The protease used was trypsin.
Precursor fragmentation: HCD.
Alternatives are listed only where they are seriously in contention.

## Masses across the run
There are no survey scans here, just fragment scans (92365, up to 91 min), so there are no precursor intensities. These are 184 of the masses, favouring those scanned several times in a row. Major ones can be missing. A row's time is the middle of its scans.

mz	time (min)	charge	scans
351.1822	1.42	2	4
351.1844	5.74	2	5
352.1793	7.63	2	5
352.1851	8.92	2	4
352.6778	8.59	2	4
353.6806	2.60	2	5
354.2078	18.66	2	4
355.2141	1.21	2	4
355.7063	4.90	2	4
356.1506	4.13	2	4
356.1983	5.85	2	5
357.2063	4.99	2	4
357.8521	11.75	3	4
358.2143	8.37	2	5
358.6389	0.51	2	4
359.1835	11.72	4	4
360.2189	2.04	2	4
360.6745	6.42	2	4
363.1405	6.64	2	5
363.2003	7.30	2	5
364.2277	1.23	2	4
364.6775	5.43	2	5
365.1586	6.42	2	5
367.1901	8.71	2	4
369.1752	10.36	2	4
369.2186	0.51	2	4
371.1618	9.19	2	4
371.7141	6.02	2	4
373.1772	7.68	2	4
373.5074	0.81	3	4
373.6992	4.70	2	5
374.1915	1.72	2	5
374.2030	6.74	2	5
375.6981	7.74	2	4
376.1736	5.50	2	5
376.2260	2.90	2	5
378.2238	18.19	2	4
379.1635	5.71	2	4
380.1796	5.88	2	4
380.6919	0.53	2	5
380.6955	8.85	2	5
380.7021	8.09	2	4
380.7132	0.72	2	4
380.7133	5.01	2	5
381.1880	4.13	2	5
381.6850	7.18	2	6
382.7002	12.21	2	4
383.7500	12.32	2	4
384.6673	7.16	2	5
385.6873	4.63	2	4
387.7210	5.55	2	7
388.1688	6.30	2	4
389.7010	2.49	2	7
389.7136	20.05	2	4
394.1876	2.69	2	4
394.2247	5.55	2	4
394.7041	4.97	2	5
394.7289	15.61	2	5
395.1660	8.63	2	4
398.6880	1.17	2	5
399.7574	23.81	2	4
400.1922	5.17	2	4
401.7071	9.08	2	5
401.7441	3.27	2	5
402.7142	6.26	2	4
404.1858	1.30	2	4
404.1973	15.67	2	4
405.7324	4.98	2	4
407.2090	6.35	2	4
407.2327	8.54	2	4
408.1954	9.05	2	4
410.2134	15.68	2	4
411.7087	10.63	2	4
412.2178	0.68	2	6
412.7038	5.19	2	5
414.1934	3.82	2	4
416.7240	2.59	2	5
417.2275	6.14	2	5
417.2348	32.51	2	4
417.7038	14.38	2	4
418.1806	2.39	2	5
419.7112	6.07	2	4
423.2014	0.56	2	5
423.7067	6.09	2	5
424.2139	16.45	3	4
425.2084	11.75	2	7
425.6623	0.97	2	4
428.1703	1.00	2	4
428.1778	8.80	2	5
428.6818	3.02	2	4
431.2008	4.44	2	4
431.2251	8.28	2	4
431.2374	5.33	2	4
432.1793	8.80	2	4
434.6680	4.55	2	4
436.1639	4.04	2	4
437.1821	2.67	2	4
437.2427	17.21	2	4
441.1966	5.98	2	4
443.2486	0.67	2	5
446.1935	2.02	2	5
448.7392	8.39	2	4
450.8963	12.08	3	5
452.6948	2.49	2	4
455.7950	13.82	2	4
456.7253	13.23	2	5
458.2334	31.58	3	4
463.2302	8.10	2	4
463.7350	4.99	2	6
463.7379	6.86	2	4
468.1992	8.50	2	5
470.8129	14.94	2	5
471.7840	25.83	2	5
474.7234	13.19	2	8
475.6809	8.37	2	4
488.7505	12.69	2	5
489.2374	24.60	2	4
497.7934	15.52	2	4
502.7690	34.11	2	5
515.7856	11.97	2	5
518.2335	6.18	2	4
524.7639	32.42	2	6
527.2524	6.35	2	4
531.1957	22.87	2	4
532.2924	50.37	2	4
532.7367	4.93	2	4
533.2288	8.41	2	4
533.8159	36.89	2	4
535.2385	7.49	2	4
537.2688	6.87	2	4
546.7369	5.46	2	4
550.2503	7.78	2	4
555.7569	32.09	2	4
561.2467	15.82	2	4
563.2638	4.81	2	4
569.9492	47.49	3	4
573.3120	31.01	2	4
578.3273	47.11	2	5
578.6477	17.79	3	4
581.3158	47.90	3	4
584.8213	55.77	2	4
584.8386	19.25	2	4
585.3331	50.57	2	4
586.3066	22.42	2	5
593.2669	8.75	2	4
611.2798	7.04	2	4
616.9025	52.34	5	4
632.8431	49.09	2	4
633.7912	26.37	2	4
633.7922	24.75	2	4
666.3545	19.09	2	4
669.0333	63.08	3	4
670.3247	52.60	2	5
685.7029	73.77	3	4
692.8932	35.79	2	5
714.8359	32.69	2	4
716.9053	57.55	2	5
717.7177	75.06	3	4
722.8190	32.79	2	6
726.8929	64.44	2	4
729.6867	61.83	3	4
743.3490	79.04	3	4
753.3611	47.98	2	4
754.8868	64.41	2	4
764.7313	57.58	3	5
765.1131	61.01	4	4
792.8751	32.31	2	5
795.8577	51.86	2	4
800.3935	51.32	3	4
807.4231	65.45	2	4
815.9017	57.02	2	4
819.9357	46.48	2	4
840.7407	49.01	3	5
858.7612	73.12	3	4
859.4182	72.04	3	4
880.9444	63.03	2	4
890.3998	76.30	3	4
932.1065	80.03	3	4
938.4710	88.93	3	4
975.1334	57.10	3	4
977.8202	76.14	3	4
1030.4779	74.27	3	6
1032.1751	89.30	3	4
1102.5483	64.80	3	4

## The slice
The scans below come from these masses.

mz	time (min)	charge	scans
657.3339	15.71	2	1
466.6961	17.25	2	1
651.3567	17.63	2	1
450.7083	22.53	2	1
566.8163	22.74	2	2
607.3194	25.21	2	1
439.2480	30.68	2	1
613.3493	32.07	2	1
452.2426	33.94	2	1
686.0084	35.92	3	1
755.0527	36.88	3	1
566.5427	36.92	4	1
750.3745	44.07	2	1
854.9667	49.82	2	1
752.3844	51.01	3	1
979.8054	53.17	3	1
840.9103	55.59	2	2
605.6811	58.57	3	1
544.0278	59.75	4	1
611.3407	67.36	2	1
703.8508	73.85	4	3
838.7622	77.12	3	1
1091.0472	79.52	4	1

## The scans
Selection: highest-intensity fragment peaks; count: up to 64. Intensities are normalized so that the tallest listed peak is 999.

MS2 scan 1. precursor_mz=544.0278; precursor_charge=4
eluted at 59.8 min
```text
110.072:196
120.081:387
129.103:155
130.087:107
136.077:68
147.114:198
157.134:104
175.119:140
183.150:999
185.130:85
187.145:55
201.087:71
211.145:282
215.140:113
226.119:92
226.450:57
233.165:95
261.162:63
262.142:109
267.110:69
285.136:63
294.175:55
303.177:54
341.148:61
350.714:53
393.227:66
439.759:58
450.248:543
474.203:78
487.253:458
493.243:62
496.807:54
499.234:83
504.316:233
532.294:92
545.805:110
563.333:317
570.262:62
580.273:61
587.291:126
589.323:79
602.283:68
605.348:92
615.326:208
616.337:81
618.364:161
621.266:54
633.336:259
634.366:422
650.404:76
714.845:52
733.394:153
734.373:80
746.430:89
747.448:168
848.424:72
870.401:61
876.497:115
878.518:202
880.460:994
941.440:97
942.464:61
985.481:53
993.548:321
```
Putative peptide: VREFTLAEIEHFVDPQDK (prob. 99%)
Annotation:
```text
110.072:196 Imm-H
120.081:387 Imm-F
129.103:155 y1-18
130.087:107 y1-17
136.077:68 n/a
147.114:198 y1
157.134:104 n/a
175.119:140 n/a
183.150:999 n/a
185.130:85 n/a
187.145:55 n/a
201.087:71 n/a
211.145:282 n/a
215.140:113 n/a
226.119:92 n/a
226.450:57 n/a
233.165:95 n/a
261.162:63 n/a
262.142:109 y2
267.110:69 n/a
285.136:63 n/a
294.175:55 n/a
303.177:54 n/a
341.148:61 DPQ internal
350.714:53 n/a
393.227:66 n/a
439.759:58 n/a
450.248:543 n/a
474.203:78 n/a
487.253:458 y4
493.243:62 y8(2+)
496.807:54 n/a
499.234:83 HFVD internal
504.316:233 n/a
532.294:92 b4
545.805:110 n/a
563.333:317 n/a
570.262:62 n/a
580.273:61 n/a
587.291:126 n/a
589.323:79 n/a
602.283:68 y5
605.348:92 a5
615.326:208 b5-18
616.337:81 n/a
618.364:161 n/a
621.266:54 n/a
633.336:259 b5
634.366:422 n/a
650.404:76 n/a
714.845:52 n/a
733.394:153 n/a
734.373:80 n/a
746.430:89 b6
747.448:168 n/a
848.424:72 y7
870.401:61 n/a
876.497:115 n/a
878.518:202 n/a
880.460:994 n/a
941.440:97 n/a
942.464:61 n/a
985.481:53 y8
993.548:321 n/a
```

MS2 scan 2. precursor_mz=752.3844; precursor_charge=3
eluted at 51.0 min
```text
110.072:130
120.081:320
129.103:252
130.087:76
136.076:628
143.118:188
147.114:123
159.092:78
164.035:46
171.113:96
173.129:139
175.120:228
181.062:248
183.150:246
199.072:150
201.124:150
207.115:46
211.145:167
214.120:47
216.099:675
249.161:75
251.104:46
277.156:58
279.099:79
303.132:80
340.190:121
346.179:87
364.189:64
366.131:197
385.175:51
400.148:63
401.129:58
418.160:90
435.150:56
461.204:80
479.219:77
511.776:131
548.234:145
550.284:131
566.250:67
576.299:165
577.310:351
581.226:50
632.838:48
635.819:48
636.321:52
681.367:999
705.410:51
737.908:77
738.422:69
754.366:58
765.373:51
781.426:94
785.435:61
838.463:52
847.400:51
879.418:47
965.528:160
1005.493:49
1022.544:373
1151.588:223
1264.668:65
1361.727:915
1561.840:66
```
Putative peptide: SQSDYISIPIEGPYKPAAYR (prob. 99%)
Annotation:
```text
110.072:130 n/a
120.081:320 n/a
129.103:252 n/a
130.087:76 n/a
136.076:628 Imm-Y
143.118:188 n/a
147.114:123 n/a
159.092:78 n/a
164.035:46 n/a
171.113:96 n/a
173.129:139 IS-28 internal
175.120:228 y1
181.062:248 n/a
183.150:246 IP-28 internal
199.072:150 b2-17
201.124:150 IS internal
207.115:46 n/a
211.145:167 IP internal
214.120:47 n/a
216.099:675 b2
249.161:75 YI-28 internal
251.104:46 DY-28 internal
277.156:58 YI internal
279.099:79 DY internal
303.132:80 b3
340.190:121 PIE internal
346.179:87 YIS-18 internal
364.189:64 YIS internal
366.131:197 SDY internal
385.175:51 n/a
400.148:63 b4-18
401.129:58 b4-17
418.160:90 b4
435.150:56 n/a
461.204:80 n/a
479.219:77 SDYI internal
511.776:131 y9(2+)
548.234:145 n/a
550.284:131 n/a
566.250:67 n/a
576.299:165 y10(2+)
577.310:351 y5
581.226:50 b5
632.838:48 y11(2+)
635.819:48 n/a
636.321:52 n/a
681.367:999 y12(2+)
705.410:51 y6
737.908:77 y13(2+)
738.422:69 n/a
754.366:58 n/a
765.373:51 n/a
781.426:94 y14(2+)
785.435:61 n/a
838.463:52 n/a
847.400:51 n/a
879.418:47 n/a
965.528:160 y8
1005.493:49 n/a
1022.544:373 y9
1151.588:223 y10
1264.668:65 y11
1361.727:915 y12
1561.840:66 y14
```

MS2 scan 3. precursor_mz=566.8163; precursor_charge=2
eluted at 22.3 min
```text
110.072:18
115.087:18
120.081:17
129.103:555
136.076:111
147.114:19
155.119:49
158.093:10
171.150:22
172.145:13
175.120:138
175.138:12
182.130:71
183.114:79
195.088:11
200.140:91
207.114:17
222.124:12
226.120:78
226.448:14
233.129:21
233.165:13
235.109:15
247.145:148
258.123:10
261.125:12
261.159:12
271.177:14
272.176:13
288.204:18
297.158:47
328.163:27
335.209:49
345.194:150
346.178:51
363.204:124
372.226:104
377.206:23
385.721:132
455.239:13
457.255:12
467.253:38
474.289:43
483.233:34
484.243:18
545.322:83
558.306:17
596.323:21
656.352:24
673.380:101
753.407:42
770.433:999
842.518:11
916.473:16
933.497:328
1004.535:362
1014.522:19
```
Putative peptide: KAYPQAWIR (prob. 99%)
Annotation:
```text
110.072:18 n/a
115.087:18 n/a
120.081:17 n/a
129.103:555 n/a
136.076:111 Imm-Y
147.114:19 n/a
155.119:49 n/a
158.093:10 y1-17
171.150:22 n/a
172.145:13 a2
175.120:138 y1
175.138:12 n/a
182.130:71 b2-18
183.114:79 b2-17
195.088:11 n/a
200.140:91 b2
207.114:17 AY-28 internal
222.124:12 n/a
226.120:78 PQ internal
226.448:14 n/a
233.129:21 YP-28 internal
233.165:13 n/a
235.109:15 AY internal
247.145:148 n/a
258.123:10 AW internal
261.125:12 YP internal
261.159:12 n/a
271.177:14 y2-17
272.176:13 n/a
288.204:18 y2
297.158:47 PQA internal
328.163:27 n/a
335.209:49 a3
345.194:150 b3-18
346.178:51 b3-17
363.204:124 b3
372.226:104 n/a
377.206:23 y6-17(2+)
385.721:132 y6(2+)
455.239:13 n/a
457.255:12 y3-17
467.253:38 y7(2+)
474.289:43 y3
483.233:34 PQAW internal
484.243:18 n/a
545.322:83 y4
558.306:17 parent-17(2+)
596.323:21 PQAWI internal
656.352:24 y5-17
673.380:101 y5
753.407:42 y6-17
770.433:999 y6
842.518:11 n/a
916.473:16 y7-17
933.497:328 y7
1004.535:362 y8
1014.522:19 n/a
```

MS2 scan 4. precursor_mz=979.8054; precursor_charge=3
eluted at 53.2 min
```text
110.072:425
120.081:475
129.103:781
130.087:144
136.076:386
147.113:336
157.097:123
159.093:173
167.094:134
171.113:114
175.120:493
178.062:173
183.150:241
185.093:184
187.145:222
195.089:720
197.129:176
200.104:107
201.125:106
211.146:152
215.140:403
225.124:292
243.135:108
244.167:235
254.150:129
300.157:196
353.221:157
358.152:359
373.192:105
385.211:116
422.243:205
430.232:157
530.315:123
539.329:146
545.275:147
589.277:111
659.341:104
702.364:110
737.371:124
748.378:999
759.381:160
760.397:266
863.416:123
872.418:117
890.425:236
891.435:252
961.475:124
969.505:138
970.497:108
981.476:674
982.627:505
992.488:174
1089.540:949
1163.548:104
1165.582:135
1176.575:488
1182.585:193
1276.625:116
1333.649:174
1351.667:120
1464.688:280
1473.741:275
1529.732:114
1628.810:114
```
Putative peptide: STASDLPPHQEIGMPSLSPTMTEGNIAR (prob. 90%)
Annotation:
```text
110.072:425 Imm-H
120.081:475 n/a
129.103:781 n/a
130.087:144 n/a
136.076:386 n/a
147.113:336 n/a
157.097:123 n/a
159.093:173 n/a
167.094:134 n/a
171.113:114 n/a
175.120:493 y1
178.062:173 n/a
183.150:241 n/a
185.093:184 n/a
187.145:222 n/a
195.089:720 n/a
197.129:176 n/a
200.104:107 n/a
201.125:106 n/a
211.146:152 n/a
215.140:403 n/a
225.124:292 n/a
243.135:108 n/a
244.167:235 n/a
254.150:129 n/a
300.157:196 EIG internal
353.221:157 n/a
358.152:359 n/a
373.192:105 n/a
385.211:116 PSLS internal
422.243:205 n/a
430.232:157 n/a
530.315:123 n/a
539.329:146 n/a
545.275:147 y10(2+)
589.277:111 PPHQE internal
659.341:104 n/a
702.364:110 PPHQEI internal
737.371:124 y14(2+)
748.378:999 n/a
759.381:160 n/a
760.397:266 y7
863.416:123 n/a
872.418:117 b17-18(2+)
890.425:236 n/a
891.435:252 y8
961.475:124 n/a
969.505:138 n/a
970.497:108 n/a
981.476:674 n/a
982.627:505 n/a
992.488:174 y9
1089.540:949 y10
1163.548:104 b11
1165.582:135 n/a
1176.575:488 y11
1182.585:193 n/a
1276.625:116 b12
1333.649:174 b13
1351.667:120 n/a
1464.688:280 b14
1473.741:275 y14
1529.732:114 n/a
1628.810:114 n/a
```

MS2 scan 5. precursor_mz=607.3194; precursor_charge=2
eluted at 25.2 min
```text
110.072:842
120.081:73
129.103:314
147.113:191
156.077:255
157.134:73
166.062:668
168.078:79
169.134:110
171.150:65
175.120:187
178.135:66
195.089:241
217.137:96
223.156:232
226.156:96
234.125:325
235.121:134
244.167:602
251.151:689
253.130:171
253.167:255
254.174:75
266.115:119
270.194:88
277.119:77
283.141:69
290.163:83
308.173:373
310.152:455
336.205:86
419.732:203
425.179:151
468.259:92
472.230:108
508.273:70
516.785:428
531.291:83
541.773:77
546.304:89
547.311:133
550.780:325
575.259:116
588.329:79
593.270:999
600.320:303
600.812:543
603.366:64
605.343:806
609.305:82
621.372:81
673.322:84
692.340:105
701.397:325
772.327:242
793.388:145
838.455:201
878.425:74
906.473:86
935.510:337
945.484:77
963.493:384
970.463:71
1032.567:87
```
Putative peptide: IHGLTVPADGPH (prob. 99%)
Annotation:
```text
110.072:842 Imm-H
120.081:73 n/a
129.103:314 n/a
147.113:191 n/a
156.077:255 y1
157.134:73 n/a
166.062:668 n/a
168.078:79 n/a
169.134:110 n/a
171.150:65 n/a
175.120:187 n/a
178.135:66 n/a
195.089:241 HG internal
217.137:96 n/a
223.156:232 a2
226.156:96 n/a
234.125:325 n/a
235.121:134 y2-18
244.167:602 n/a
251.151:689 b2
253.130:171 y2
253.167:255 n/a
254.174:75 n/a
266.115:119 n/a
270.194:88 n/a
277.119:77 n/a
283.141:69 n/a
290.163:83 b3-18
308.173:373 b3
310.152:455 y3
336.205:86 n/a
419.732:203 n/a
425.179:151 y4
468.259:92 n/a
472.230:108 n/a
508.273:70 n/a
516.785:428 n/a
531.291:83 n/a
541.773:77 y11-18(2+)
546.304:89 n/a
547.311:133 n/a
550.780:325 y11(2+)
575.259:116 y6-18
588.329:79 n/a
593.270:999 y6
600.320:303 n/a
600.812:543 n/a
603.366:64 b6-18
605.343:806 n/a
609.305:82 n/a
621.372:81 b6
673.322:84 n/a
692.340:105 y7
701.397:325 n/a
772.327:242 n/a
793.388:145 y8
838.455:201 n/a
878.425:74 n/a
906.473:86 y9
935.510:337 n/a
945.484:77 y10-18
963.493:384 y10
970.463:71 n/a
1032.567:87 n/a
```

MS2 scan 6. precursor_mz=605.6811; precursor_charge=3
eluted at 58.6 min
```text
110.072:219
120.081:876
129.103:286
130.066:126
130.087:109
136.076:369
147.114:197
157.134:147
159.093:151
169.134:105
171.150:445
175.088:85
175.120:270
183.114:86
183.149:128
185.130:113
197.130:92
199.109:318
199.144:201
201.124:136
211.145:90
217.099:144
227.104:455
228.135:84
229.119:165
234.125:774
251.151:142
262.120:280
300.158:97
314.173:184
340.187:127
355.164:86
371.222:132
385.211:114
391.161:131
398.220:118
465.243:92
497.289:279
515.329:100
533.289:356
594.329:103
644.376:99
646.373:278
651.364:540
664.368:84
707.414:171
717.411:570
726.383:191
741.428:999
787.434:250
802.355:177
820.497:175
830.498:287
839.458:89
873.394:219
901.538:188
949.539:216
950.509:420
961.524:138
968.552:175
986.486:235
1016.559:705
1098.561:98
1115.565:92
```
Putative peptide: HLFVPGPVNIPEQVLR (prob. 98%)
Annotation:
```text
110.072:219 Imm-H
120.081:876 Imm-F
129.103:286 n/a
130.066:126 n/a
130.087:109 n/a
136.076:369 n/a
147.114:197 n/a
157.134:147 n/a
159.093:151 n/a
169.134:105 n/a
171.150:445 n/a
175.088:85 n/a
175.120:270 y1
183.114:86 n/a
183.149:128 n/a
185.130:113 n/a
197.130:92 n/a
199.109:318 n/a
199.144:201 n/a
201.124:136 n/a
211.145:90 n/a
217.099:144 n/a
227.104:455 n/a
228.135:84 n/a
229.119:165 n/a
234.125:774 n/a
251.151:142 b2
262.120:280 n/a
300.158:97 n/a
314.173:184 n/a
340.187:127 IPE internal
355.164:86 PEQ internal
371.222:132 y6(2+)
385.211:114 n/a
391.161:131 n/a
398.220:118 b3
465.243:92 PGPVN internal
497.289:279 b4
515.329:100 y4
533.289:356 n/a
594.329:103 n/a
644.376:99 y5
646.373:278 n/a
651.364:540 b6
664.368:84 n/a
707.414:171 n/a
717.411:570 n/a
726.383:191 n/a
741.428:999 y6
787.434:250 n/a
802.355:177 n/a
820.497:175 n/a
830.498:287 n/a
839.458:89 n/a
873.394:219 n/a
901.538:188 n/a
949.539:216 n/a
950.509:420 n/a
961.524:138 b9
968.552:175 y8
986.486:235 n/a
1016.559:705 n/a
1098.561:98 n/a
1115.565:92 n/a
```

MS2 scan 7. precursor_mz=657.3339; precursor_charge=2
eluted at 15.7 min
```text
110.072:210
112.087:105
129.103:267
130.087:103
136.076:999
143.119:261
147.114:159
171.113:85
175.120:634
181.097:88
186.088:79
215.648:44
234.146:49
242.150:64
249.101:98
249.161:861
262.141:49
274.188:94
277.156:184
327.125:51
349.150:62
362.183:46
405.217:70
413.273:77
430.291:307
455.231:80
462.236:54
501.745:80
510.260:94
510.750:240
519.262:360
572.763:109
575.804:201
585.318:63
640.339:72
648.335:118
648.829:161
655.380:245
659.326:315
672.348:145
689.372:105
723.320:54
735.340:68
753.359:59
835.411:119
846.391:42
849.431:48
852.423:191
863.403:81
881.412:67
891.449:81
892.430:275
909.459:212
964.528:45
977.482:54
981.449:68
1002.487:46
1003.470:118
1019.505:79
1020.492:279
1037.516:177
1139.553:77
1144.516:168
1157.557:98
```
Putative peptide: YIQGYSGDVRR (prob. 99%)
Annotation:
```text
110.072:210 n/a
112.087:105 Imm-R-17
129.103:267 n/a
130.087:103 n/a
136.076:999 Imm-Y
143.119:261 n/a
147.114:159 n/a
171.113:85 n/a
175.120:634 y1
181.097:88 n/a
186.088:79 QG internal
215.648:44 n/a
234.146:49 n/a
242.150:64 IQ internal
249.101:98 n/a
249.161:861 a2
262.141:49 n/a
274.188:94 n/a
277.156:184 b2
327.125:51 n/a
349.150:62 QGY internal
362.183:46 n/a
405.217:70 b3
413.273:77 n/a
430.291:307 y3
455.231:80 y8(2+)
462.236:54 b4
501.745:80 n/a
510.260:94 y9-18(2+)
510.750:240 y9-17(2+)
519.262:360 y9(2+)
572.763:109 n/a
575.804:201 y10(2+)
585.318:63 y5-17
640.339:72 n/a
648.335:118 parent-18(2+)
648.829:161 parent-17(2+)
655.380:245 n/a
659.326:315 n/a
672.348:145 y6-17
689.372:105 y6
723.320:54 n/a
735.340:68 n/a
753.359:59 n/a
835.411:119 y7-17
846.391:42 n/a
849.431:48 n/a
852.423:191 n/a
863.403:81 n/a
881.412:67 n/a
891.449:81 y8-18
892.430:275 y8-17
909.459:212 y8
964.528:45 n/a
977.482:54 n/a
981.449:68 n/a
1002.487:46 n/a
1003.470:118 n/a
1019.505:79 y9-18
1020.492:279 y9-17
1037.516:177 y9
1139.553:77 b10
1144.516:168 n/a
1157.557:98 n/a
```

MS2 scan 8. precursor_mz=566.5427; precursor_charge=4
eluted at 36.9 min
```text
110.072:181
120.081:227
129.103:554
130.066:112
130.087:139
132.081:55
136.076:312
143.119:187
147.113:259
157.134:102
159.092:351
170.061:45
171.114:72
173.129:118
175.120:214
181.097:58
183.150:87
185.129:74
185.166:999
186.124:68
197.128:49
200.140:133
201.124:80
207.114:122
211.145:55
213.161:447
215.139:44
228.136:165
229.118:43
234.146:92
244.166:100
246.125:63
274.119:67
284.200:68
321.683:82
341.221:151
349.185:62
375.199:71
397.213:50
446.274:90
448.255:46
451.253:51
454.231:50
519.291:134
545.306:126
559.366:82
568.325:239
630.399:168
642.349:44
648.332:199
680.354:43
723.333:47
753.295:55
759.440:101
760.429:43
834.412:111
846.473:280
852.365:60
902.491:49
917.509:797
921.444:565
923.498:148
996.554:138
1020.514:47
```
Putative peptide: ENHGEWVSTVKPSLGPGIAER (prob. 90%)
Annotation:
```text
110.072:181 Imm-H
120.081:227 n/a
129.103:554 n/a
130.066:112 n/a
130.087:139 n/a
132.081:55 n/a
136.076:312 n/a
143.119:187 n/a
147.113:259 n/a
157.134:102 n/a
159.092:351 Imm-W
170.061:45 n/a
171.114:72 n/a
173.129:118 n/a
175.120:214 y1
181.097:58 n/a
183.150:87 n/a
185.129:74 n/a
185.166:999 n/a
186.124:68 n/a
197.128:49 n/a
200.140:133 n/a
201.124:80 n/a
207.114:122 n/a
211.145:55 n/a
213.161:447 n/a
215.139:44 n/a
228.136:165 n/a
229.118:43 n/a
234.146:92 n/a
244.166:100 n/a
246.125:63 n/a
274.119:67 n/a
284.200:68 n/a
321.683:82 y6(2+)
341.221:151 n/a
349.185:62 n/a
375.199:71 y3
397.213:50 n/a
446.274:90 n/a
448.255:46 n/a
451.253:51 n/a
454.231:50 n/a
519.291:134 n/a
545.306:126 y5
559.366:82 n/a
568.325:239 n/a
630.399:168 n/a
642.349:44 y6
648.332:199 n/a
680.354:43 n/a
723.333:47 n/a
753.295:55 b6
759.440:101 n/a
760.429:43 n/a
834.412:111 n/a
846.473:280 n/a
852.365:60 b7
902.491:49 n/a
917.509:797 n/a
921.444:565 n/a
923.498:148 n/a
996.554:138 y10
1020.514:47 n/a
```
Probable co-eluting peptide: LVSWEAVSSR (2+, m/z 567.30): b2 213.161, y3 349.185, y4 448.255, y5 519.291, y6 648.332, y7 834.412, y8 921.444, y9 1020.514

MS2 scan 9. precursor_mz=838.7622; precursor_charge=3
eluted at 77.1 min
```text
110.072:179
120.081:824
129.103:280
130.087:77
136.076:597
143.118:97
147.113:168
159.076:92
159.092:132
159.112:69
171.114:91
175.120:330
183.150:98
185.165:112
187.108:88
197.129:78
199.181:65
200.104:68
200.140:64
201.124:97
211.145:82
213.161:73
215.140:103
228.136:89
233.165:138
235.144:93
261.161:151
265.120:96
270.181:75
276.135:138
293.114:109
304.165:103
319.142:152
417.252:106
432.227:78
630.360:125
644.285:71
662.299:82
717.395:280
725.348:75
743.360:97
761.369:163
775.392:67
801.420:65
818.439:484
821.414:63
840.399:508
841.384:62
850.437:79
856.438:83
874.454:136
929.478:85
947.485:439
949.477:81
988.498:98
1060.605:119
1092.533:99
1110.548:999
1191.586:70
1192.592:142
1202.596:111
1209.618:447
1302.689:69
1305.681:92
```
Putative peptide: VSSTETGVIFGNIVYETSNVLER (prob. 99%)
Annotation:
```text
110.072:179 n/a
120.081:824 Imm-F
129.103:280 n/a
130.087:77 n/a
136.076:597 Imm-Y
143.118:97 n/a
147.113:168 n/a
159.076:92 TG internal
159.092:132 n/a
159.112:69 a2
171.114:91 n/a
175.120:330 y1
183.150:98 n/a
185.165:112 VI-28 internal
187.108:88 b2
197.129:78 n/a
199.181:65 n/a
200.104:68 n/a
200.140:64 NI-28 internal
201.124:97 n/a
211.145:82 n/a
213.161:73 VI internal
215.140:103 n/a
228.136:89 NI internal
233.165:138 IF-28 internal
235.144:93 n/a
261.161:151 IF internal
265.120:96 YE-28 internal
270.181:75 GVI internal
276.135:138 n/a
293.114:109 YE internal
304.165:103 y2
319.142:152 FGN internal
417.252:106 y3
432.227:78 IFGN internal
630.360:125 y5
644.285:71 b7-18
662.299:82 b7
717.395:280 y6
725.348:75 n/a
743.360:97 b8-18
761.369:163 b8
775.392:67 n/a
801.420:65 y7-17
818.439:484 y7
821.414:63 n/a
840.399:508 n/a
841.384:62 n/a
850.437:79 n/a
856.438:83 b9-18
874.454:136 b9
929.478:85 y8-18
947.485:439 y8
949.477:81 n/a
988.498:98 n/a
1060.605:119 n/a
1092.533:99 y9-18
1110.548:999 y9
1191.586:70 y10-18
1192.592:142 b12
1202.596:111 n/a
1209.618:447 y10
1302.689:69 n/a
1305.681:92 b13
```

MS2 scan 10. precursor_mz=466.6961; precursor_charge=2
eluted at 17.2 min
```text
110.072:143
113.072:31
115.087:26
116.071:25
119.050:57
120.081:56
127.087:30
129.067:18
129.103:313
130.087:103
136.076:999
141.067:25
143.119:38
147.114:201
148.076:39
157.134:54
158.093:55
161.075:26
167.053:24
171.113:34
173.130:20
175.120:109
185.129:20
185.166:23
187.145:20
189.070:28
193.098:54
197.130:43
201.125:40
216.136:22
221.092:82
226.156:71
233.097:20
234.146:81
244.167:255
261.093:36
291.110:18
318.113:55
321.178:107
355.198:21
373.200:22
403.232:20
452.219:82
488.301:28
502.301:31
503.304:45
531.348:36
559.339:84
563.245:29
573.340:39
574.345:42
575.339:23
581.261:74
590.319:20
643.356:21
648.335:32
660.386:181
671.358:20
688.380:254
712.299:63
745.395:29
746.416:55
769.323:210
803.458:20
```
Putative peptide: YGMEMSSK (prob. 99%)
Annotation:
```text
110.072:143 n/a
113.072:31 n/a
115.087:26 n/a
116.071:25 n/a
119.050:57 n/a
120.081:56 n/a
127.087:30 n/a
129.067:18 n/a
129.103:313 y1-18
130.087:103 y1-17
136.076:999 Imm-Y
141.067:25 n/a
143.119:38 n/a
147.114:201 y1
148.076:39 n/a
157.134:54 n/a
158.093:55 n/a
161.075:26 GM-28 internal
167.053:24 n/a
171.113:34 n/a
173.130:20 n/a
175.120:109 n/a
185.129:20 n/a
185.166:23 n/a
187.145:20 n/a
189.070:28 GM internal
193.098:54 a2
197.130:43 n/a
201.125:40 n/a
216.136:22 y2-18
221.092:82 b2
226.156:71 n/a
233.097:20 ME-28 internal
234.146:81 y2
244.167:255 n/a
261.093:36 ME internal
291.110:18 n/a
318.113:55 GME internal
321.178:107 y3
355.198:21 n/a
373.200:22 n/a
403.232:20 n/a
452.219:82 y4
488.301:28 n/a
502.301:31 n/a
503.304:45 n/a
531.348:36 n/a
559.339:84 n/a
563.245:29 n/a
573.340:39 n/a
574.345:42 n/a
575.339:23 n/a
581.261:74 y5
590.319:20 n/a
643.356:21 n/a
648.335:32 n/a
660.386:181 n/a
671.358:20 n/a
688.380:254 n/a
712.299:63 y6
745.395:29 n/a
746.416:55 n/a
769.323:210 y7
803.458:20 n/a
```

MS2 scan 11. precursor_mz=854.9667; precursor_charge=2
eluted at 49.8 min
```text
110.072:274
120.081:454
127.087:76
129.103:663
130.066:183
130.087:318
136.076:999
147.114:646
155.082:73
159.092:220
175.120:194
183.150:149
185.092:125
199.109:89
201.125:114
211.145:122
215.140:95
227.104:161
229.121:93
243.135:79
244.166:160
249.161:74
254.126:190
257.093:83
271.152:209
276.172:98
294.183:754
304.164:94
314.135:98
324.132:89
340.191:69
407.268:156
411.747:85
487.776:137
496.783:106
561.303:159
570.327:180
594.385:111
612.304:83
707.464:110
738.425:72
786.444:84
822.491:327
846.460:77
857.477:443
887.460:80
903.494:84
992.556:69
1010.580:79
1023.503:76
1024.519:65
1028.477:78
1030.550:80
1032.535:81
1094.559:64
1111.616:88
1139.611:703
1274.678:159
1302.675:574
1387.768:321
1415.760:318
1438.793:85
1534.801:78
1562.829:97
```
Putative peptide: NRPIIIDSTEYIFK (prob. 99%)
Annotation:
```text
110.072:274 n/a
120.081:454 Imm-F
127.087:76 n/a
129.103:663 y1-18
130.066:183 n/a
130.087:318 y1-17
136.076:999 Imm-Y
147.114:646 y1
155.082:73 n/a
159.092:220 n/a
175.120:194 n/a
183.150:149 PI-28 internal
185.092:125 n/a
199.109:89 n/a
201.125:114 ID-28 internal
211.145:122 PI internal
215.140:95 n/a
227.104:161 n/a
229.121:93 ID internal
243.135:79 n/a
244.166:160 n/a
249.161:74 n/a
254.126:190 b2-17
257.093:83 n/a
271.152:209 b2
276.172:98 y2-18
294.183:754 y2
304.164:94 n/a
314.135:98 n/a
324.132:89 n/a
340.191:69 n/a
407.268:156 y3
411.747:85 b7(2+)
487.776:137 n/a
496.783:106 b9-18(2+)
561.303:159 b10-18(2+)
570.327:180 y4
594.385:111 n/a
612.304:83 n/a
707.464:110 b6
738.425:72 n/a
786.444:84 n/a
822.491:327 b7
846.460:77 parent-17(2+)
857.477:443 n/a
887.460:80 y7
903.494:84 n/a
992.556:69 b9-18
1010.580:79 n/a
1023.503:76 n/a
1024.519:65 n/a
1028.477:78 n/a
1030.550:80 n/a
1032.535:81 n/a
1094.559:64 n/a
1111.616:88 a10
1139.611:703 b10
1274.678:159 a11
1302.675:574 b11
1387.768:321 a12
1415.760:318 b12
1438.793:85 y12
1534.801:78 n/a
1562.829:97 b13
```

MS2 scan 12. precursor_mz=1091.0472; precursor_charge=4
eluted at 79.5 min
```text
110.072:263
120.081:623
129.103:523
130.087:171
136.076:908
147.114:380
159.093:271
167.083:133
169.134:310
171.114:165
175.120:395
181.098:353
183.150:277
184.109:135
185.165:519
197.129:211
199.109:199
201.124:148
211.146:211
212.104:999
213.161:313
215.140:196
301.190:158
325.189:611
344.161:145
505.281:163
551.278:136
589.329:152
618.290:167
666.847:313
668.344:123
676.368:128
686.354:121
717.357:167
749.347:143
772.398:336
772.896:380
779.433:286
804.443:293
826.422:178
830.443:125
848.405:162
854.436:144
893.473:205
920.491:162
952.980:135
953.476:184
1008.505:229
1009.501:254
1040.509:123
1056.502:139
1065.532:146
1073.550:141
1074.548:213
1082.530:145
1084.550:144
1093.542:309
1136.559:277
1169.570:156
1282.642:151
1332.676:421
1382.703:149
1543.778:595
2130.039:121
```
Putative peptide: IVTGDGGYVLQDVPHLSDYISNLPTYPNPVQDNPSYSVVK (prob. 90%)
Annotation:
```text
110.072:263 Imm-H
120.081:623 n/a
129.103:523 y1-18
130.087:171 y1-17
136.076:908 Imm-Y
147.114:380 y1
159.093:271 n/a
167.083:133 n/a
169.134:310 n/a
171.114:165 n/a
175.120:395 n/a
181.098:353 n/a
183.150:277 n/a
184.109:135 n/a
185.165:519 a2
197.129:211 n/a
199.109:199 n/a
201.124:148 n/a
211.146:211 n/a
212.104:999 n/a
213.161:313 b2
215.140:196 n/a
301.190:158 n/a
325.189:611 NLP internal
344.161:145 n/a
505.281:163 n/a
551.278:136 n/a
589.329:152 n/a
618.290:167 n/a
666.847:313 y12(2+)
668.344:123 n/a
676.368:128 n/a
686.354:121 n/a
717.357:167 n/a
749.347:143 n/a
772.398:336 y14(2+)
772.896:380 y14(2+) iso1
779.433:286 y7
804.443:293 n/a
826.422:178 n/a
830.443:125 n/a
848.405:162 n/a
854.436:144 n/a
893.473:205 y8
920.491:162 n/a
952.980:135 y17(2+)
953.476:184 y17(2+) iso1
1008.505:229 y9
1009.501:254 y9 iso1
1040.509:123 n/a
1056.502:139 n/a
1065.532:146 n/a
1073.550:141 n/a
1074.548:213 n/a
1082.530:145 n/a
1084.550:144 n/a
1093.542:309 n/a
1136.559:277 y10
1169.570:156 n/a
1282.642:151 n/a
1332.676:421 y12
1382.703:149 n/a
1543.778:595 y14
2130.039:121 n/a
```

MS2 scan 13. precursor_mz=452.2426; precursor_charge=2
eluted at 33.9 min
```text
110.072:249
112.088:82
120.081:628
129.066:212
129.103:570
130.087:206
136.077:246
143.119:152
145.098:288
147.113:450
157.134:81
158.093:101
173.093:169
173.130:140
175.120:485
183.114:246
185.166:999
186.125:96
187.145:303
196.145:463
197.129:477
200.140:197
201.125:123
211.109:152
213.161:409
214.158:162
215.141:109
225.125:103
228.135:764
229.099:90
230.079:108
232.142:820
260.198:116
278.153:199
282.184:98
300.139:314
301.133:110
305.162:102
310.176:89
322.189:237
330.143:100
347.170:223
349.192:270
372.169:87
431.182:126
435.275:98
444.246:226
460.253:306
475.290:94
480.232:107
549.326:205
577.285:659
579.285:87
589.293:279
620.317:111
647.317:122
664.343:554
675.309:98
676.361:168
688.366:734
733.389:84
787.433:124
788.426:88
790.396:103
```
Putative peptide: LNVPMAMK (prob. 99%)
Annotation:
```text
110.072:249 n/a
112.088:82 n/a
120.081:628 n/a
129.066:212 n/a
129.103:570 y1-18
130.087:206 y1-17
136.077:246 n/a
143.119:152 n/a
145.098:288 n/a
147.113:450 y1
157.134:81 n/a
158.093:101 n/a
173.093:169 n/a
173.130:140 n/a
175.120:485 n/a
183.114:246 n/a
185.166:999 n/a
186.125:96 n/a
187.145:303 n/a
196.145:463 n/a
197.129:477 n/a
200.140:197 a2
201.125:123 n/a
211.109:152 b2-17
213.161:409 n/a
214.158:162 n/a
215.141:109 n/a
225.125:103 n/a
228.135:764 b2
229.099:90 n/a
230.079:108 n/a
232.142:820 n/a
260.198:116 n/a
278.153:199 y2
282.184:98 n/a
300.139:314 PMA internal
301.133:110 n/a
305.162:102 n/a
310.176:89 b3-17
322.189:237 n/a
330.143:100 n/a
347.170:223 n/a
349.192:270 y3
372.169:87 n/a
431.182:126 PMAM internal
435.275:98 n/a
444.246:226 n/a
460.253:306 n/a
475.290:94 n/a
480.232:107 y4
549.326:205 n/a
577.285:659 y5
579.285:87 n/a
589.293:279 n/a
620.317:111 n/a
647.317:122 n/a
664.343:554 n/a
675.309:98 n/a
676.361:168 y6
688.366:734 n/a
733.389:84 n/a
787.433:124 n/a
788.426:88 n/a
790.396:103 y7
```

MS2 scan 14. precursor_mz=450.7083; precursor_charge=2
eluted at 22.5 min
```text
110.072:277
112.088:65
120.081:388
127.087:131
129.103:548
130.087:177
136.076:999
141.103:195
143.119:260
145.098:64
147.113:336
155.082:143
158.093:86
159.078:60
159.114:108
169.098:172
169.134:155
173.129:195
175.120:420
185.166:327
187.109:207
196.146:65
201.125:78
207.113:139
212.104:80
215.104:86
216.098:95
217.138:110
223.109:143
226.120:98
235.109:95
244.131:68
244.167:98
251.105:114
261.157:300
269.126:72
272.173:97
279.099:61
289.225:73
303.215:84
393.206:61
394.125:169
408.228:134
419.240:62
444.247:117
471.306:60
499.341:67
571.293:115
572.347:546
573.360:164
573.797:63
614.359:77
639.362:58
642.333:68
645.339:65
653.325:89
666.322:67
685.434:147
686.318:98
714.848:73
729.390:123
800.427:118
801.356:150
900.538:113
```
Putative peptide: VDDYFNK (prob. 99%)
Annotation:
```text
110.072:277 n/a
112.088:65 n/a
120.081:388 Imm-F
127.087:131 n/a
129.103:548 y1-18
130.087:177 y1-17
136.076:999 Imm-Y
141.103:195 n/a
143.119:260 n/a
145.098:64 n/a
147.113:336 y1
155.082:143 n/a
158.093:86 n/a
159.078:60 n/a
159.114:108 n/a
169.098:172 n/a
169.134:155 n/a
173.129:195 n/a
175.120:420 n/a
185.166:327 n/a
187.109:207 a2
196.146:65 n/a
201.125:78 n/a
207.113:139 n/a
212.104:80 n/a
215.104:86 b2
216.098:95 n/a
217.138:110 n/a
223.109:143 n/a
226.120:98 n/a
235.109:95 n/a
244.131:68 y2-17
244.167:98 n/a
251.105:114 n/a
261.157:300 y2
269.126:72 n/a
272.173:97 n/a
279.099:61 n/a
289.225:73 n/a
303.215:84 n/a
393.206:61 n/a
394.125:169 DDY internal
408.228:134 y3
419.240:62 n/a
444.247:117 n/a
471.306:60 n/a
499.341:67 n/a
571.293:115 y4
572.347:546 n/a
573.360:164 n/a
573.797:63 n/a
614.359:77 n/a
639.362:58 n/a
642.333:68 n/a
645.339:65 n/a
653.325:89 n/a
666.322:67 n/a
685.434:147 n/a
686.318:98 y5
714.848:73 n/a
729.390:123 n/a
800.427:118 n/a
801.356:150 n/a
900.538:113 n/a
```

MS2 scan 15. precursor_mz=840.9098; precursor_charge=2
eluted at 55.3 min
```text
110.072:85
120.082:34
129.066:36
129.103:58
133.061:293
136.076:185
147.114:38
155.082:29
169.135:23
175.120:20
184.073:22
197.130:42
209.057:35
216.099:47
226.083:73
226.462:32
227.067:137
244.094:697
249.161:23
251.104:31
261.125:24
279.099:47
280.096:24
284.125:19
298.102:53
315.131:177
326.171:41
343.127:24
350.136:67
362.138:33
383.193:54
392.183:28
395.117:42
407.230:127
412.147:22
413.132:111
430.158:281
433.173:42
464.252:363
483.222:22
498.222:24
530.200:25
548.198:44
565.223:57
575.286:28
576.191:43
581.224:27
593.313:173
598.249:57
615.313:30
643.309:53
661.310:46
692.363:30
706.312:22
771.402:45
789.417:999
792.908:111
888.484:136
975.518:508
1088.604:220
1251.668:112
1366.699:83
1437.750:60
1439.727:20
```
Putative peptide: DQADYISVPVEGPYK (prob. 99%)
Annotation:
```text
110.072:85 n/a
120.082:34 n/a
129.066:36 n/a
129.103:58 y1-18
133.061:293 n/a
136.076:185 Imm-Y
147.114:38 y1
155.082:29 GP internal
169.135:23 VP-28 internal
175.120:20 n/a
184.073:22 n/a
197.130:42 VP internal
209.057:35 n/a
216.099:47 a2
226.083:73 b2-18
226.462:32 n/a
227.067:137 b2-17
244.094:697 b2
249.161:23 n/a
251.104:31 DY-28 internal
261.125:24 PY internal
279.099:47 DY internal
280.096:24 n/a
284.125:19 EGP internal
298.102:53 b3-17
315.131:177 b3
326.171:41 PVE internal
343.127:24 n/a
350.136:67 ADY internal
362.138:33 n/a
383.193:54 PVEG internal
392.183:28 DYI internal
395.117:42 n/a
407.230:127 y3
412.147:22 b4-18
413.132:111 b4-17
430.158:281 b4
433.173:42 n/a
464.252:363 y4
483.222:22 n/a
498.222:24 n/a
530.200:25 n/a
548.198:44 n/a
565.223:57 n/a
575.286:28 y5-18
576.191:43 b5-17
581.224:27 n/a
593.313:173 n/a
598.249:57 n/a
615.313:30 n/a
643.309:53 PVEGPY internal
661.310:46 n/a
692.363:30 y6
706.312:22 b6
771.402:45 y7-18
789.417:999 y7
792.908:111 n/a
888.484:136 y8
975.518:508 y9
1088.604:220 y10
1251.668:112 y11
1366.699:83 y12
1437.750:60 n/a
1439.727:20 n/a
```

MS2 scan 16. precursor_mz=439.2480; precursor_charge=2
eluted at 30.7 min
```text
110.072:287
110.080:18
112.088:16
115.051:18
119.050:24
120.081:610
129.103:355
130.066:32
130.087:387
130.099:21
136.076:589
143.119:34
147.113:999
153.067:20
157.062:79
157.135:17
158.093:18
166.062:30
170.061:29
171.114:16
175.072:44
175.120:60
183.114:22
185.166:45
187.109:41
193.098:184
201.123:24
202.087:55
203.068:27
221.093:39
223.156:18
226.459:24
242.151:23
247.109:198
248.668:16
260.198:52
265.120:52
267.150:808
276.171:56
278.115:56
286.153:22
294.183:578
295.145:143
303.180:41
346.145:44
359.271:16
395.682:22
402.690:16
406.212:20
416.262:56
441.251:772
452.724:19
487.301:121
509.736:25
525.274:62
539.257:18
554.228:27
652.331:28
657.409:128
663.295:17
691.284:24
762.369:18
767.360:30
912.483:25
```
Putative peptide: GYGLAIAGR (prob. 85%); alternatively none of these (prob. 15%)
Annotation:
```text
110.072:287 n/a
110.080:18 n/a
112.088:16 Imm-R-17
115.051:18 n/a
119.050:24 n/a
120.081:610 n/a
129.103:355 n/a
130.066:32 n/a
130.087:387 n/a
130.099:21 n/a
136.076:589 Imm-Y
143.119:34 n/a
147.113:999 n/a
153.067:20 n/a
157.062:79 n/a
157.135:17 n/a
158.093:18 y1-17
166.062:30 n/a
170.061:29 n/a
171.114:16 n/a
175.072:44 n/a
175.120:60 y1
183.114:22 n/a
185.166:45 n/a
187.109:41 n/a
193.098:184 a2
201.123:24 n/a
202.087:55 n/a
203.068:27 n/a
221.093:39 b2
223.156:18 n/a
226.459:24 n/a
242.151:23 n/a
247.109:198 n/a
248.668:16 n/a
260.198:52 n/a
265.120:52 n/a
267.150:808 n/a
276.171:56 n/a
278.115:56 b3
286.153:22 y3-17
294.183:578 n/a
295.145:143 n/a
303.180:41 y3
346.145:44 n/a
359.271:16 n/a
395.682:22 n/a
402.690:16 n/a
406.212:20 n/a
416.262:56 y4
441.251:772 n/a
452.724:19 n/a
487.301:121 y5
509.736:25 n/a
525.274:62 n/a
539.257:18 n/a
554.228:27 n/a
652.331:28 n/a
657.409:128 y7
663.295:17 n/a
691.284:24 n/a
762.369:18 n/a
767.360:30 n/a
912.483:25 n/a
```

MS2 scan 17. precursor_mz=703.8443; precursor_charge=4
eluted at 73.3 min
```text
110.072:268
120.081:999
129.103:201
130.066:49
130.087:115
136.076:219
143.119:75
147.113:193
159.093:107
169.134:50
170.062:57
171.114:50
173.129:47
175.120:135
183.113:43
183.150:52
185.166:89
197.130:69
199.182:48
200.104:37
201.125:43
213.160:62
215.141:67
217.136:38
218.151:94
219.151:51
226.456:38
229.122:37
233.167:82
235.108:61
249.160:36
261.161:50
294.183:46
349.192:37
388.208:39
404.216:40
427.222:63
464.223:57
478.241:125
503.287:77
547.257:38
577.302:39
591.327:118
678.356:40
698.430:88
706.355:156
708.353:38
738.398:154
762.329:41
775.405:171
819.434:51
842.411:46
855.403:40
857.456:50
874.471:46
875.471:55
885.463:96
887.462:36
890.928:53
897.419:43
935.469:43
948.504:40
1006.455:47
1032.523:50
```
Putative peptide: [+42.0106]-GQLHIFFFPVM[+15.9949]AHGHM[+15.9949]IPTLDMAK (prob. 90%)
Annotation:
```text
110.072:268 Imm-H
120.081:999 Imm-F
129.103:201 y1-18
130.066:49 n/a
130.087:115 y1-17
136.076:219 n/a
143.119:75 n/a
147.113:193 y1
159.093:107 n/a
169.134:50 PV-28 internal
170.062:57 n/a
171.114:50 n/a
173.129:47 n/a
175.120:135 n/a
183.113:43 n/a
183.150:52 n/a
185.166:89 n/a
197.130:69 PV internal
199.182:48 n/a
200.104:37 a2
201.125:43 y2-17
213.160:62 n/a
215.141:67 TL internal
217.136:38 n/a
218.151:94 y2
219.151:51 n/a
226.456:38 n/a
229.122:37 LD internal
233.167:82 IF-28 internal
235.108:61 n/a
249.160:36 n/a
261.161:50 IF internal
294.183:46 n/a
349.192:37 y3
388.208:39 y7(2+)
404.216:40 n/a
427.222:63 PTLD internal
464.223:57 y4
478.241:125 b4
503.287:77 n/a
547.257:38 n/a
577.302:39 y5
591.327:118 b5
678.356:40 y6
698.430:88 n/a
706.355:156 n/a
708.353:38 n/a
738.398:154 b6
762.329:41 n/a
775.405:171 y7
819.434:51 n/a
842.411:46 y15(2+)
855.403:40 n/a
857.456:50 n/a
874.471:46 n/a
875.471:55 n/a
885.463:96 b7
887.462:36 n/a
890.928:53 y16(2+)
897.419:43 n/a
935.469:43 n/a
948.504:40 n/a
1006.455:47 n/a
1032.523:50 b8
```

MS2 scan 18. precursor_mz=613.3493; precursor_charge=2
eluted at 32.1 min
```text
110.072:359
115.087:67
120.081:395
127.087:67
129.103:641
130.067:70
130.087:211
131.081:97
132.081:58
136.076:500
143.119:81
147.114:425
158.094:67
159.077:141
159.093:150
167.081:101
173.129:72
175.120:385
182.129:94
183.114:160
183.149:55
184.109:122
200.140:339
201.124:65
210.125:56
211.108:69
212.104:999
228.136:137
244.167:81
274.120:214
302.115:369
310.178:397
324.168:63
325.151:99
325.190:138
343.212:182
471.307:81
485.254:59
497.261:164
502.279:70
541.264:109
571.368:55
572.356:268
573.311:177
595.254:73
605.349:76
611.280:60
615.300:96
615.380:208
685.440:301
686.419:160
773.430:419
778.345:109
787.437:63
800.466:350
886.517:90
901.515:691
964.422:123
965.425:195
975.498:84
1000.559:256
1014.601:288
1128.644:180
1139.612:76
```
Putative peptide: PNITDITKPAR (prob. 99%)
Annotation:
```text
110.072:359 n/a
115.087:67 n/a
120.081:395 n/a
127.087:67 n/a
129.103:641 n/a
130.067:70 n/a
130.087:211 n/a
131.081:97 n/a
132.081:58 n/a
136.076:500 n/a
143.119:81 n/a
147.114:425 n/a
158.094:67 y1-17
159.077:141 n/a
159.093:150 n/a
167.081:101 n/a
173.129:72 n/a
175.120:385 y1
182.129:94 n/a
183.114:160 n/a
183.149:55 n/a
184.109:122 a2
200.140:339 n/a
201.124:65 n/a
210.125:56 n/a
211.108:69 n/a
212.104:999 b2
228.136:137 n/a
244.167:81 n/a
274.120:214 n/a
302.115:369 n/a
310.178:397 n/a
324.168:63 n/a
325.151:99 n/a
325.190:138 b3
343.212:182 y3
471.307:81 y4
485.254:59 n/a
497.261:164 n/a
502.279:70 n/a
541.264:109 b5
571.368:55 n/a
572.356:268 y5
573.311:177 n/a
595.254:73 n/a
605.349:76 n/a
611.280:60 n/a
615.300:96 n/a
615.380:208 n/a
685.440:301 y6
686.419:160 n/a
773.430:419 n/a
778.345:109 n/a
787.437:63 n/a
800.466:350 y7
886.517:90 n/a
901.515:691 y8
964.422:123 n/a
965.425:195 n/a
975.498:84 n/a
1000.559:256 n/a
1014.601:288 y9
1128.644:180 y10
1139.612:76 n/a
```

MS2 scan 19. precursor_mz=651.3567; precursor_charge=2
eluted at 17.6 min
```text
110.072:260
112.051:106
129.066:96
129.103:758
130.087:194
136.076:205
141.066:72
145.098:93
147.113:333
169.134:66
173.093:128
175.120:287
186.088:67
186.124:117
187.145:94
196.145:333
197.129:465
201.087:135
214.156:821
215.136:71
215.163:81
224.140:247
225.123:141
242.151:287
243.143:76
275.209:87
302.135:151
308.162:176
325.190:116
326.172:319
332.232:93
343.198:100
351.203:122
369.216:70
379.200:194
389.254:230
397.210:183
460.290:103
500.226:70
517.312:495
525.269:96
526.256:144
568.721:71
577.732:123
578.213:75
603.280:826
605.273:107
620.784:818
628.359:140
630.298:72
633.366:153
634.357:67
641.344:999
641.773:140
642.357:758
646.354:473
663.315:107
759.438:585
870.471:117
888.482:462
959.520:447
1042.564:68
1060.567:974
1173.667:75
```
Putative peptide: QLTAELEGAGGKK (prob. 99%)
Annotation:
```text
110.072:260 n/a
112.051:106 n/a
129.066:96 GA internal
129.103:758 y1-18
130.087:194 y1-17
136.076:205 n/a
141.066:72 n/a
145.098:93 TA-28 internal
147.113:333 y1
169.134:66 n/a
173.093:128 TA internal
175.120:287 n/a
186.088:67 GAG internal
186.124:117 GK internal
187.145:94 n/a
196.145:333 n/a
197.129:465 n/a
201.087:135 AE internal
214.156:821 a2
215.136:71 n/a
215.163:81 n/a
224.140:247 b2-18
225.123:141 b2-17
242.151:287 b2
243.143:76 n/a
275.209:87 y2
302.135:151 TAE internal
308.162:176 n/a
325.190:116 b3-18
326.172:319 b3-17
332.232:93 y3
343.198:100 b3
351.203:122 n/a
369.216:70 n/a
379.200:194 n/a
389.254:230 y4
397.210:183 b4-17
460.290:103 y5
500.226:70 n/a
517.312:495 y6
525.269:96 b5-18
526.256:144 b5-17
568.721:71 n/a
577.732:123 n/a
578.213:75 n/a
603.280:826 n/a
605.273:107 n/a
620.784:818 n/a
628.359:140 n/a
630.298:72 n/a
633.366:153 n/a
634.357:67 n/a
641.344:999 n/a
641.773:140 n/a
642.357:758 parent-18(2+)
646.354:473 y7
663.315:107 n/a
759.438:585 y8
870.471:117 y9-18
888.482:462 y9
959.520:447 y10
1042.564:68 y11-18
1060.567:974 y11
1173.667:75 n/a
```

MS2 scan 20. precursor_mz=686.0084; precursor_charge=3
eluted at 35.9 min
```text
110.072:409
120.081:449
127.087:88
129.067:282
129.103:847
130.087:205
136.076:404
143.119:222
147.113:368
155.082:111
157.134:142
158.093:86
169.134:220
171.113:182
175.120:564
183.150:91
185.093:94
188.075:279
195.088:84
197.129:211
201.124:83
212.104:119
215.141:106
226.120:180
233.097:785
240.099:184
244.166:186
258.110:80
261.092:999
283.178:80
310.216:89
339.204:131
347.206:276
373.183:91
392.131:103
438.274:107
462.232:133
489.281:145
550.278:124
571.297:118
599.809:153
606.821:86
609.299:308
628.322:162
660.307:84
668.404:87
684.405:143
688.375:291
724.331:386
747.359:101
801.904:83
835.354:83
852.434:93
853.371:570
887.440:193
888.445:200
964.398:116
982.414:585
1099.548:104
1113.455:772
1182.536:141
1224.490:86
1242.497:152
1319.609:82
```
Putative peptide: EQPVIVAHSENTFDGSGIR (prob. 90%)
Annotation:
```text
110.072:409 Imm-H
120.081:449 Imm-F
127.087:88 n/a
129.067:282 n/a
129.103:847 n/a
130.087:205 n/a
136.076:404 n/a
143.119:222 n/a
147.113:368 n/a
155.082:111 n/a
157.134:142 n/a
158.093:86 y1-17
169.134:220 n/a
171.113:182 n/a
175.120:564 y1
183.150:91 n/a
185.093:94 n/a
188.075:279 n/a
195.088:84 n/a
197.129:211 n/a
201.124:83 n/a
212.104:119 n/a
215.141:106 n/a
226.120:180 n/a
233.097:785 n/a
240.099:184 b2-18
244.166:186 n/a
258.110:80 b2
261.092:999 n/a
283.178:80 n/a
310.216:89 n/a
339.204:131 n/a
347.206:276 n/a
373.183:91 n/a
392.131:103 n/a
438.274:107 n/a
462.232:133 n/a
489.281:145 y5
550.278:124 n/a
571.297:118 n/a
599.809:153 n/a
606.821:86 n/a
609.299:308 n/a
628.322:162 n/a
660.307:84 y12(2+)
668.404:87 n/a
684.405:143 n/a
688.375:291 n/a
724.331:386 n/a
747.359:101 n/a
801.904:83 y15(2+)
835.354:83 n/a
852.434:93 y8
853.371:570 n/a
887.440:193 n/a
888.445:200 n/a
964.398:116 n/a
982.414:585 n/a
1099.548:104 n/a
1113.455:772 n/a
1182.536:141 y11
1224.490:86 n/a
1242.497:152 n/a
1319.609:82 y12
```

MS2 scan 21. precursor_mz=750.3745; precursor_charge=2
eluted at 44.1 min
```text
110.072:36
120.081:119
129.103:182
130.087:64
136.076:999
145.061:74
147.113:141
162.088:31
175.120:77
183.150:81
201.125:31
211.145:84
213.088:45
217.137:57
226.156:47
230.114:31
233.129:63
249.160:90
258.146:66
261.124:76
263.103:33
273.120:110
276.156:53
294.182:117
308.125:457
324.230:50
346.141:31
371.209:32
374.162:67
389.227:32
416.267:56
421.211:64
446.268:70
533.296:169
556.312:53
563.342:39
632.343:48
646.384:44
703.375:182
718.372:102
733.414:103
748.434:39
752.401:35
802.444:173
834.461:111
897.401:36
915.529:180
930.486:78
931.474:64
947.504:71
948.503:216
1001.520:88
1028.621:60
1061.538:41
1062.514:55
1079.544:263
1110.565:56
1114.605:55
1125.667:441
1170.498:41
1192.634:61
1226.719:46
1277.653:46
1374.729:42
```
Putative peptide: SGYIMNTSISGLEK (prob. 99%)
Annotation:
```text
110.072:36 n/a
120.081:119 n/a
129.103:182 y1-18
130.087:64 y1-17
136.076:999 Imm-Y
145.061:74 b2
147.113:141 y1
162.088:31 n/a
175.120:77 n/a
183.150:81 n/a
201.125:31 SI internal
211.145:84 n/a
213.088:45 n/a
217.137:57 n/a
226.156:47 n/a
230.114:31 n/a
233.129:63 n/a
249.160:90 n/a
258.146:66 y2-18
261.124:76 n/a
263.103:33 n/a
273.120:110 n/a
276.156:53 y2
294.182:117 n/a
308.125:457 b3
324.230:50 n/a
346.141:31 n/a
371.209:32 n/a
374.162:67 n/a
389.227:32 n/a
416.267:56 n/a
421.211:64 b4
446.268:70 y4
533.296:169 y5
556.312:53 n/a
563.342:39 n/a
632.343:48 n/a
646.384:44 y6
703.375:182 n/a
718.372:102 n/a
733.414:103 y7
748.434:39 n/a
752.401:35 n/a
802.444:173 n/a
834.461:111 y8
897.401:36 n/a
915.529:180 n/a
930.486:78 y9-18
931.474:64 y9-17
947.504:71 n/a
948.503:216 y9
1001.520:88 n/a
1028.621:60 n/a
1061.538:41 y10-18
1062.514:55 y10-17
1079.544:263 y10
1110.565:56 n/a
1114.605:55 n/a
1125.667:441 n/a
1170.498:41 n/a
1192.634:61 y11
1226.719:46 n/a
1277.653:46 n/a
1374.729:42 n/a
```

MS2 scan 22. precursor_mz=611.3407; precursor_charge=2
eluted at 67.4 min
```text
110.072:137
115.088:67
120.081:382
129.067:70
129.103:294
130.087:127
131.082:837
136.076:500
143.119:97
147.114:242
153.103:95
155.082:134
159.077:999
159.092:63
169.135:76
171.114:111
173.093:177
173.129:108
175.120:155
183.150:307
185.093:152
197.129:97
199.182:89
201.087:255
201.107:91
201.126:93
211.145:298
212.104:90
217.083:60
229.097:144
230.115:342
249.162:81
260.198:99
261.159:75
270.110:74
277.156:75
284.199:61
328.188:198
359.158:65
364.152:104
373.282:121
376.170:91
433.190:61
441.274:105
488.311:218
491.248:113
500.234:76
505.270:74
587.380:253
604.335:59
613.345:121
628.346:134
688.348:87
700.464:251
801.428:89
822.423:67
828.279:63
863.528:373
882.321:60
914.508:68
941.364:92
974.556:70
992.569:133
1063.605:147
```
Putative peptide: SAAEYLVDLLK (prob. 99%)
Annotation:
```text
110.072:137 n/a
115.088:67 n/a
120.081:382 n/a
129.067:70 n/a
129.103:294 y1-18
130.087:127 y1-17
131.082:837 a2
136.076:500 Imm-Y
143.119:97 n/a
147.114:242 y1
153.103:95 n/a
155.082:134 n/a
159.077:999 b2
159.092:63 n/a
169.135:76 n/a
171.114:111 n/a
173.093:177 AE-28 internal
173.129:108 n/a
175.120:155 n/a
183.150:307 n/a
185.093:152 n/a
197.129:97 n/a
199.182:89 n/a
201.087:255 AE internal
201.107:91 n/a
201.126:93 n/a
211.145:298 n/a
212.104:90 b3-18
217.083:60 n/a
229.097:144 n/a
230.115:342 b3
249.162:81 YL-28 internal
260.198:99 y2
261.159:75 n/a
270.110:74 n/a
277.156:75 YL internal
284.199:61 n/a
328.188:198 LVD internal
359.158:65 b4
364.152:104 AEY internal
373.282:121 y3
376.170:91 n/a
433.190:61 n/a
441.274:105 LVDL internal
488.311:218 y4
491.248:113 n/a
500.234:76 n/a
505.270:74 EYLV internal
587.380:253 y5
604.335:59 n/a
613.345:121 n/a
628.346:134 n/a
688.348:87 n/a
700.464:251 y6
801.428:89 n/a
822.423:67 n/a
828.279:63 n/a
863.528:373 y7
882.321:60 n/a
914.508:68 n/a
941.364:92 n/a
974.556:70 y8-18
992.569:133 y8
1063.605:147 y9
```

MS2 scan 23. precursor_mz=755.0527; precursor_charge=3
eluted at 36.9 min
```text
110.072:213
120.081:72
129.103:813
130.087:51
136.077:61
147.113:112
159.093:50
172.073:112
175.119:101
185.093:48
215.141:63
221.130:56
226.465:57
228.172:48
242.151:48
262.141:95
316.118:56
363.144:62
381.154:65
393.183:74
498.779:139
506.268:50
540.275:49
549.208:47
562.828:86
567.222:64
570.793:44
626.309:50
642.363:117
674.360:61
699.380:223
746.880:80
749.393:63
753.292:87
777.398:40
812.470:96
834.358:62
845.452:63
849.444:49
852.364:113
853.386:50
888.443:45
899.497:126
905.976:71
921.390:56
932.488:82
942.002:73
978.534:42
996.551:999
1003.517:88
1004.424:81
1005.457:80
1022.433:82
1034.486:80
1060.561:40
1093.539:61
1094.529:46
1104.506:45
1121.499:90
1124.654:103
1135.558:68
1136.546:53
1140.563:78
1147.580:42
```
The same neutral mass as scan 8, at another charge and at about the same time. Recurring here: that scan's b6, b7, y1, y6 and y10.
Putative peptide: ENHGEWVSTVKPSLGPGIAER (prob. 99%)
Annotation:
```text
110.072:213 Imm-H
120.081:72 n/a
129.103:813 n/a
130.087:51 n/a
136.077:61 n/a
147.113:112 n/a
159.093:50 Imm-W
172.073:112 n/a
175.119:101 y1
185.093:48 PS internal
215.141:63 n/a
221.130:56 n/a
226.465:57 n/a
228.172:48 VK internal
242.151:48 GIA internal
262.141:95 n/a
316.118:56 n/a
363.144:62 b3-18
381.154:65 b3
393.183:74 n/a
498.779:139 y10(2+)
506.268:50 n/a
540.275:49 n/a
549.208:47 b5-18
562.828:86 y11(2+)
567.222:64 b5
570.793:44 n/a
626.309:50 n/a
642.363:117 y6
674.360:61 n/a
699.380:223 y7
746.880:80 n/a
749.393:63 parent-17(3+)
753.292:87 b6
777.398:40 n/a
812.470:96 y8
834.358:62 b7-18
845.452:63 n/a
849.444:49 n/a
852.364:113 b7
853.386:50 n/a
888.443:45 b17(2+)
899.497:126 y9
905.976:71 n/a
921.390:56 b8-18
932.488:82 n/a
942.002:73 y18(2+)
978.534:42 y10-18
996.551:999 y10
1003.517:88 n/a
1004.424:81 n/a
1005.457:80 n/a
1022.433:82 b9-18
1034.486:80 n/a
1060.561:40 n/a
1093.539:61 n/a
1094.529:46 n/a
1104.506:45 n/a
1121.499:90 b10-18
1124.654:103 y11
1135.558:68 n/a
1136.546:53 n/a
1140.563:78 n/a
1147.580:42 n/a
```

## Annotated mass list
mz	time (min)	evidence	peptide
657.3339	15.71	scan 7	YIQGYSGDVRR
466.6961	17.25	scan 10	YGMEMSSK
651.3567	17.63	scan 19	QLTAELEGAGGKK
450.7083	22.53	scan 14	VDDYFNK
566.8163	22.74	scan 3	KAYPQAWIR
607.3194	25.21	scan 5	IHGLTVPADGPH
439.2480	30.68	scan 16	GYGLAIAGR
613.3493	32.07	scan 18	PNITDITKPAR
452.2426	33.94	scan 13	LNVPMAMK
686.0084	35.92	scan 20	EQPVIVAHSENTFDGSGIR
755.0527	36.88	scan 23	ENHGEWVSTVKPSLGPGIAER
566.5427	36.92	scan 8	ENHGEWVSTVKPSLGPGIAER
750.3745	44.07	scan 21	SGYIMNTSISGLEK
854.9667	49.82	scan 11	NRPIIIDSTEYIFK
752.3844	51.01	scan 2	SQSDYISIPIEGPYKPAAYR
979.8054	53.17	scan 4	STASDLPPHQEIGMPSLSPTMTEGNIAR
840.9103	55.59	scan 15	DQADYISVPVEGPYK
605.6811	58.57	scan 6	HLFVPGPVNIPEQVLR
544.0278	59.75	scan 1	VREFTLAEIEHFVDPQDK
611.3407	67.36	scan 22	SAAEYLVDLLK
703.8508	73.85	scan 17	[+42.0106]-GQLHIFFFPVM[+15.9949]AHGHM[+15.9949]IPTLDMAK
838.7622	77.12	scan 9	VSSTETGVIFGNIVYETSNVLER
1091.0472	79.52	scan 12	IVTGDGGYVLQDVPHLSDYISNLPTYPNPVQDNPSYSVVK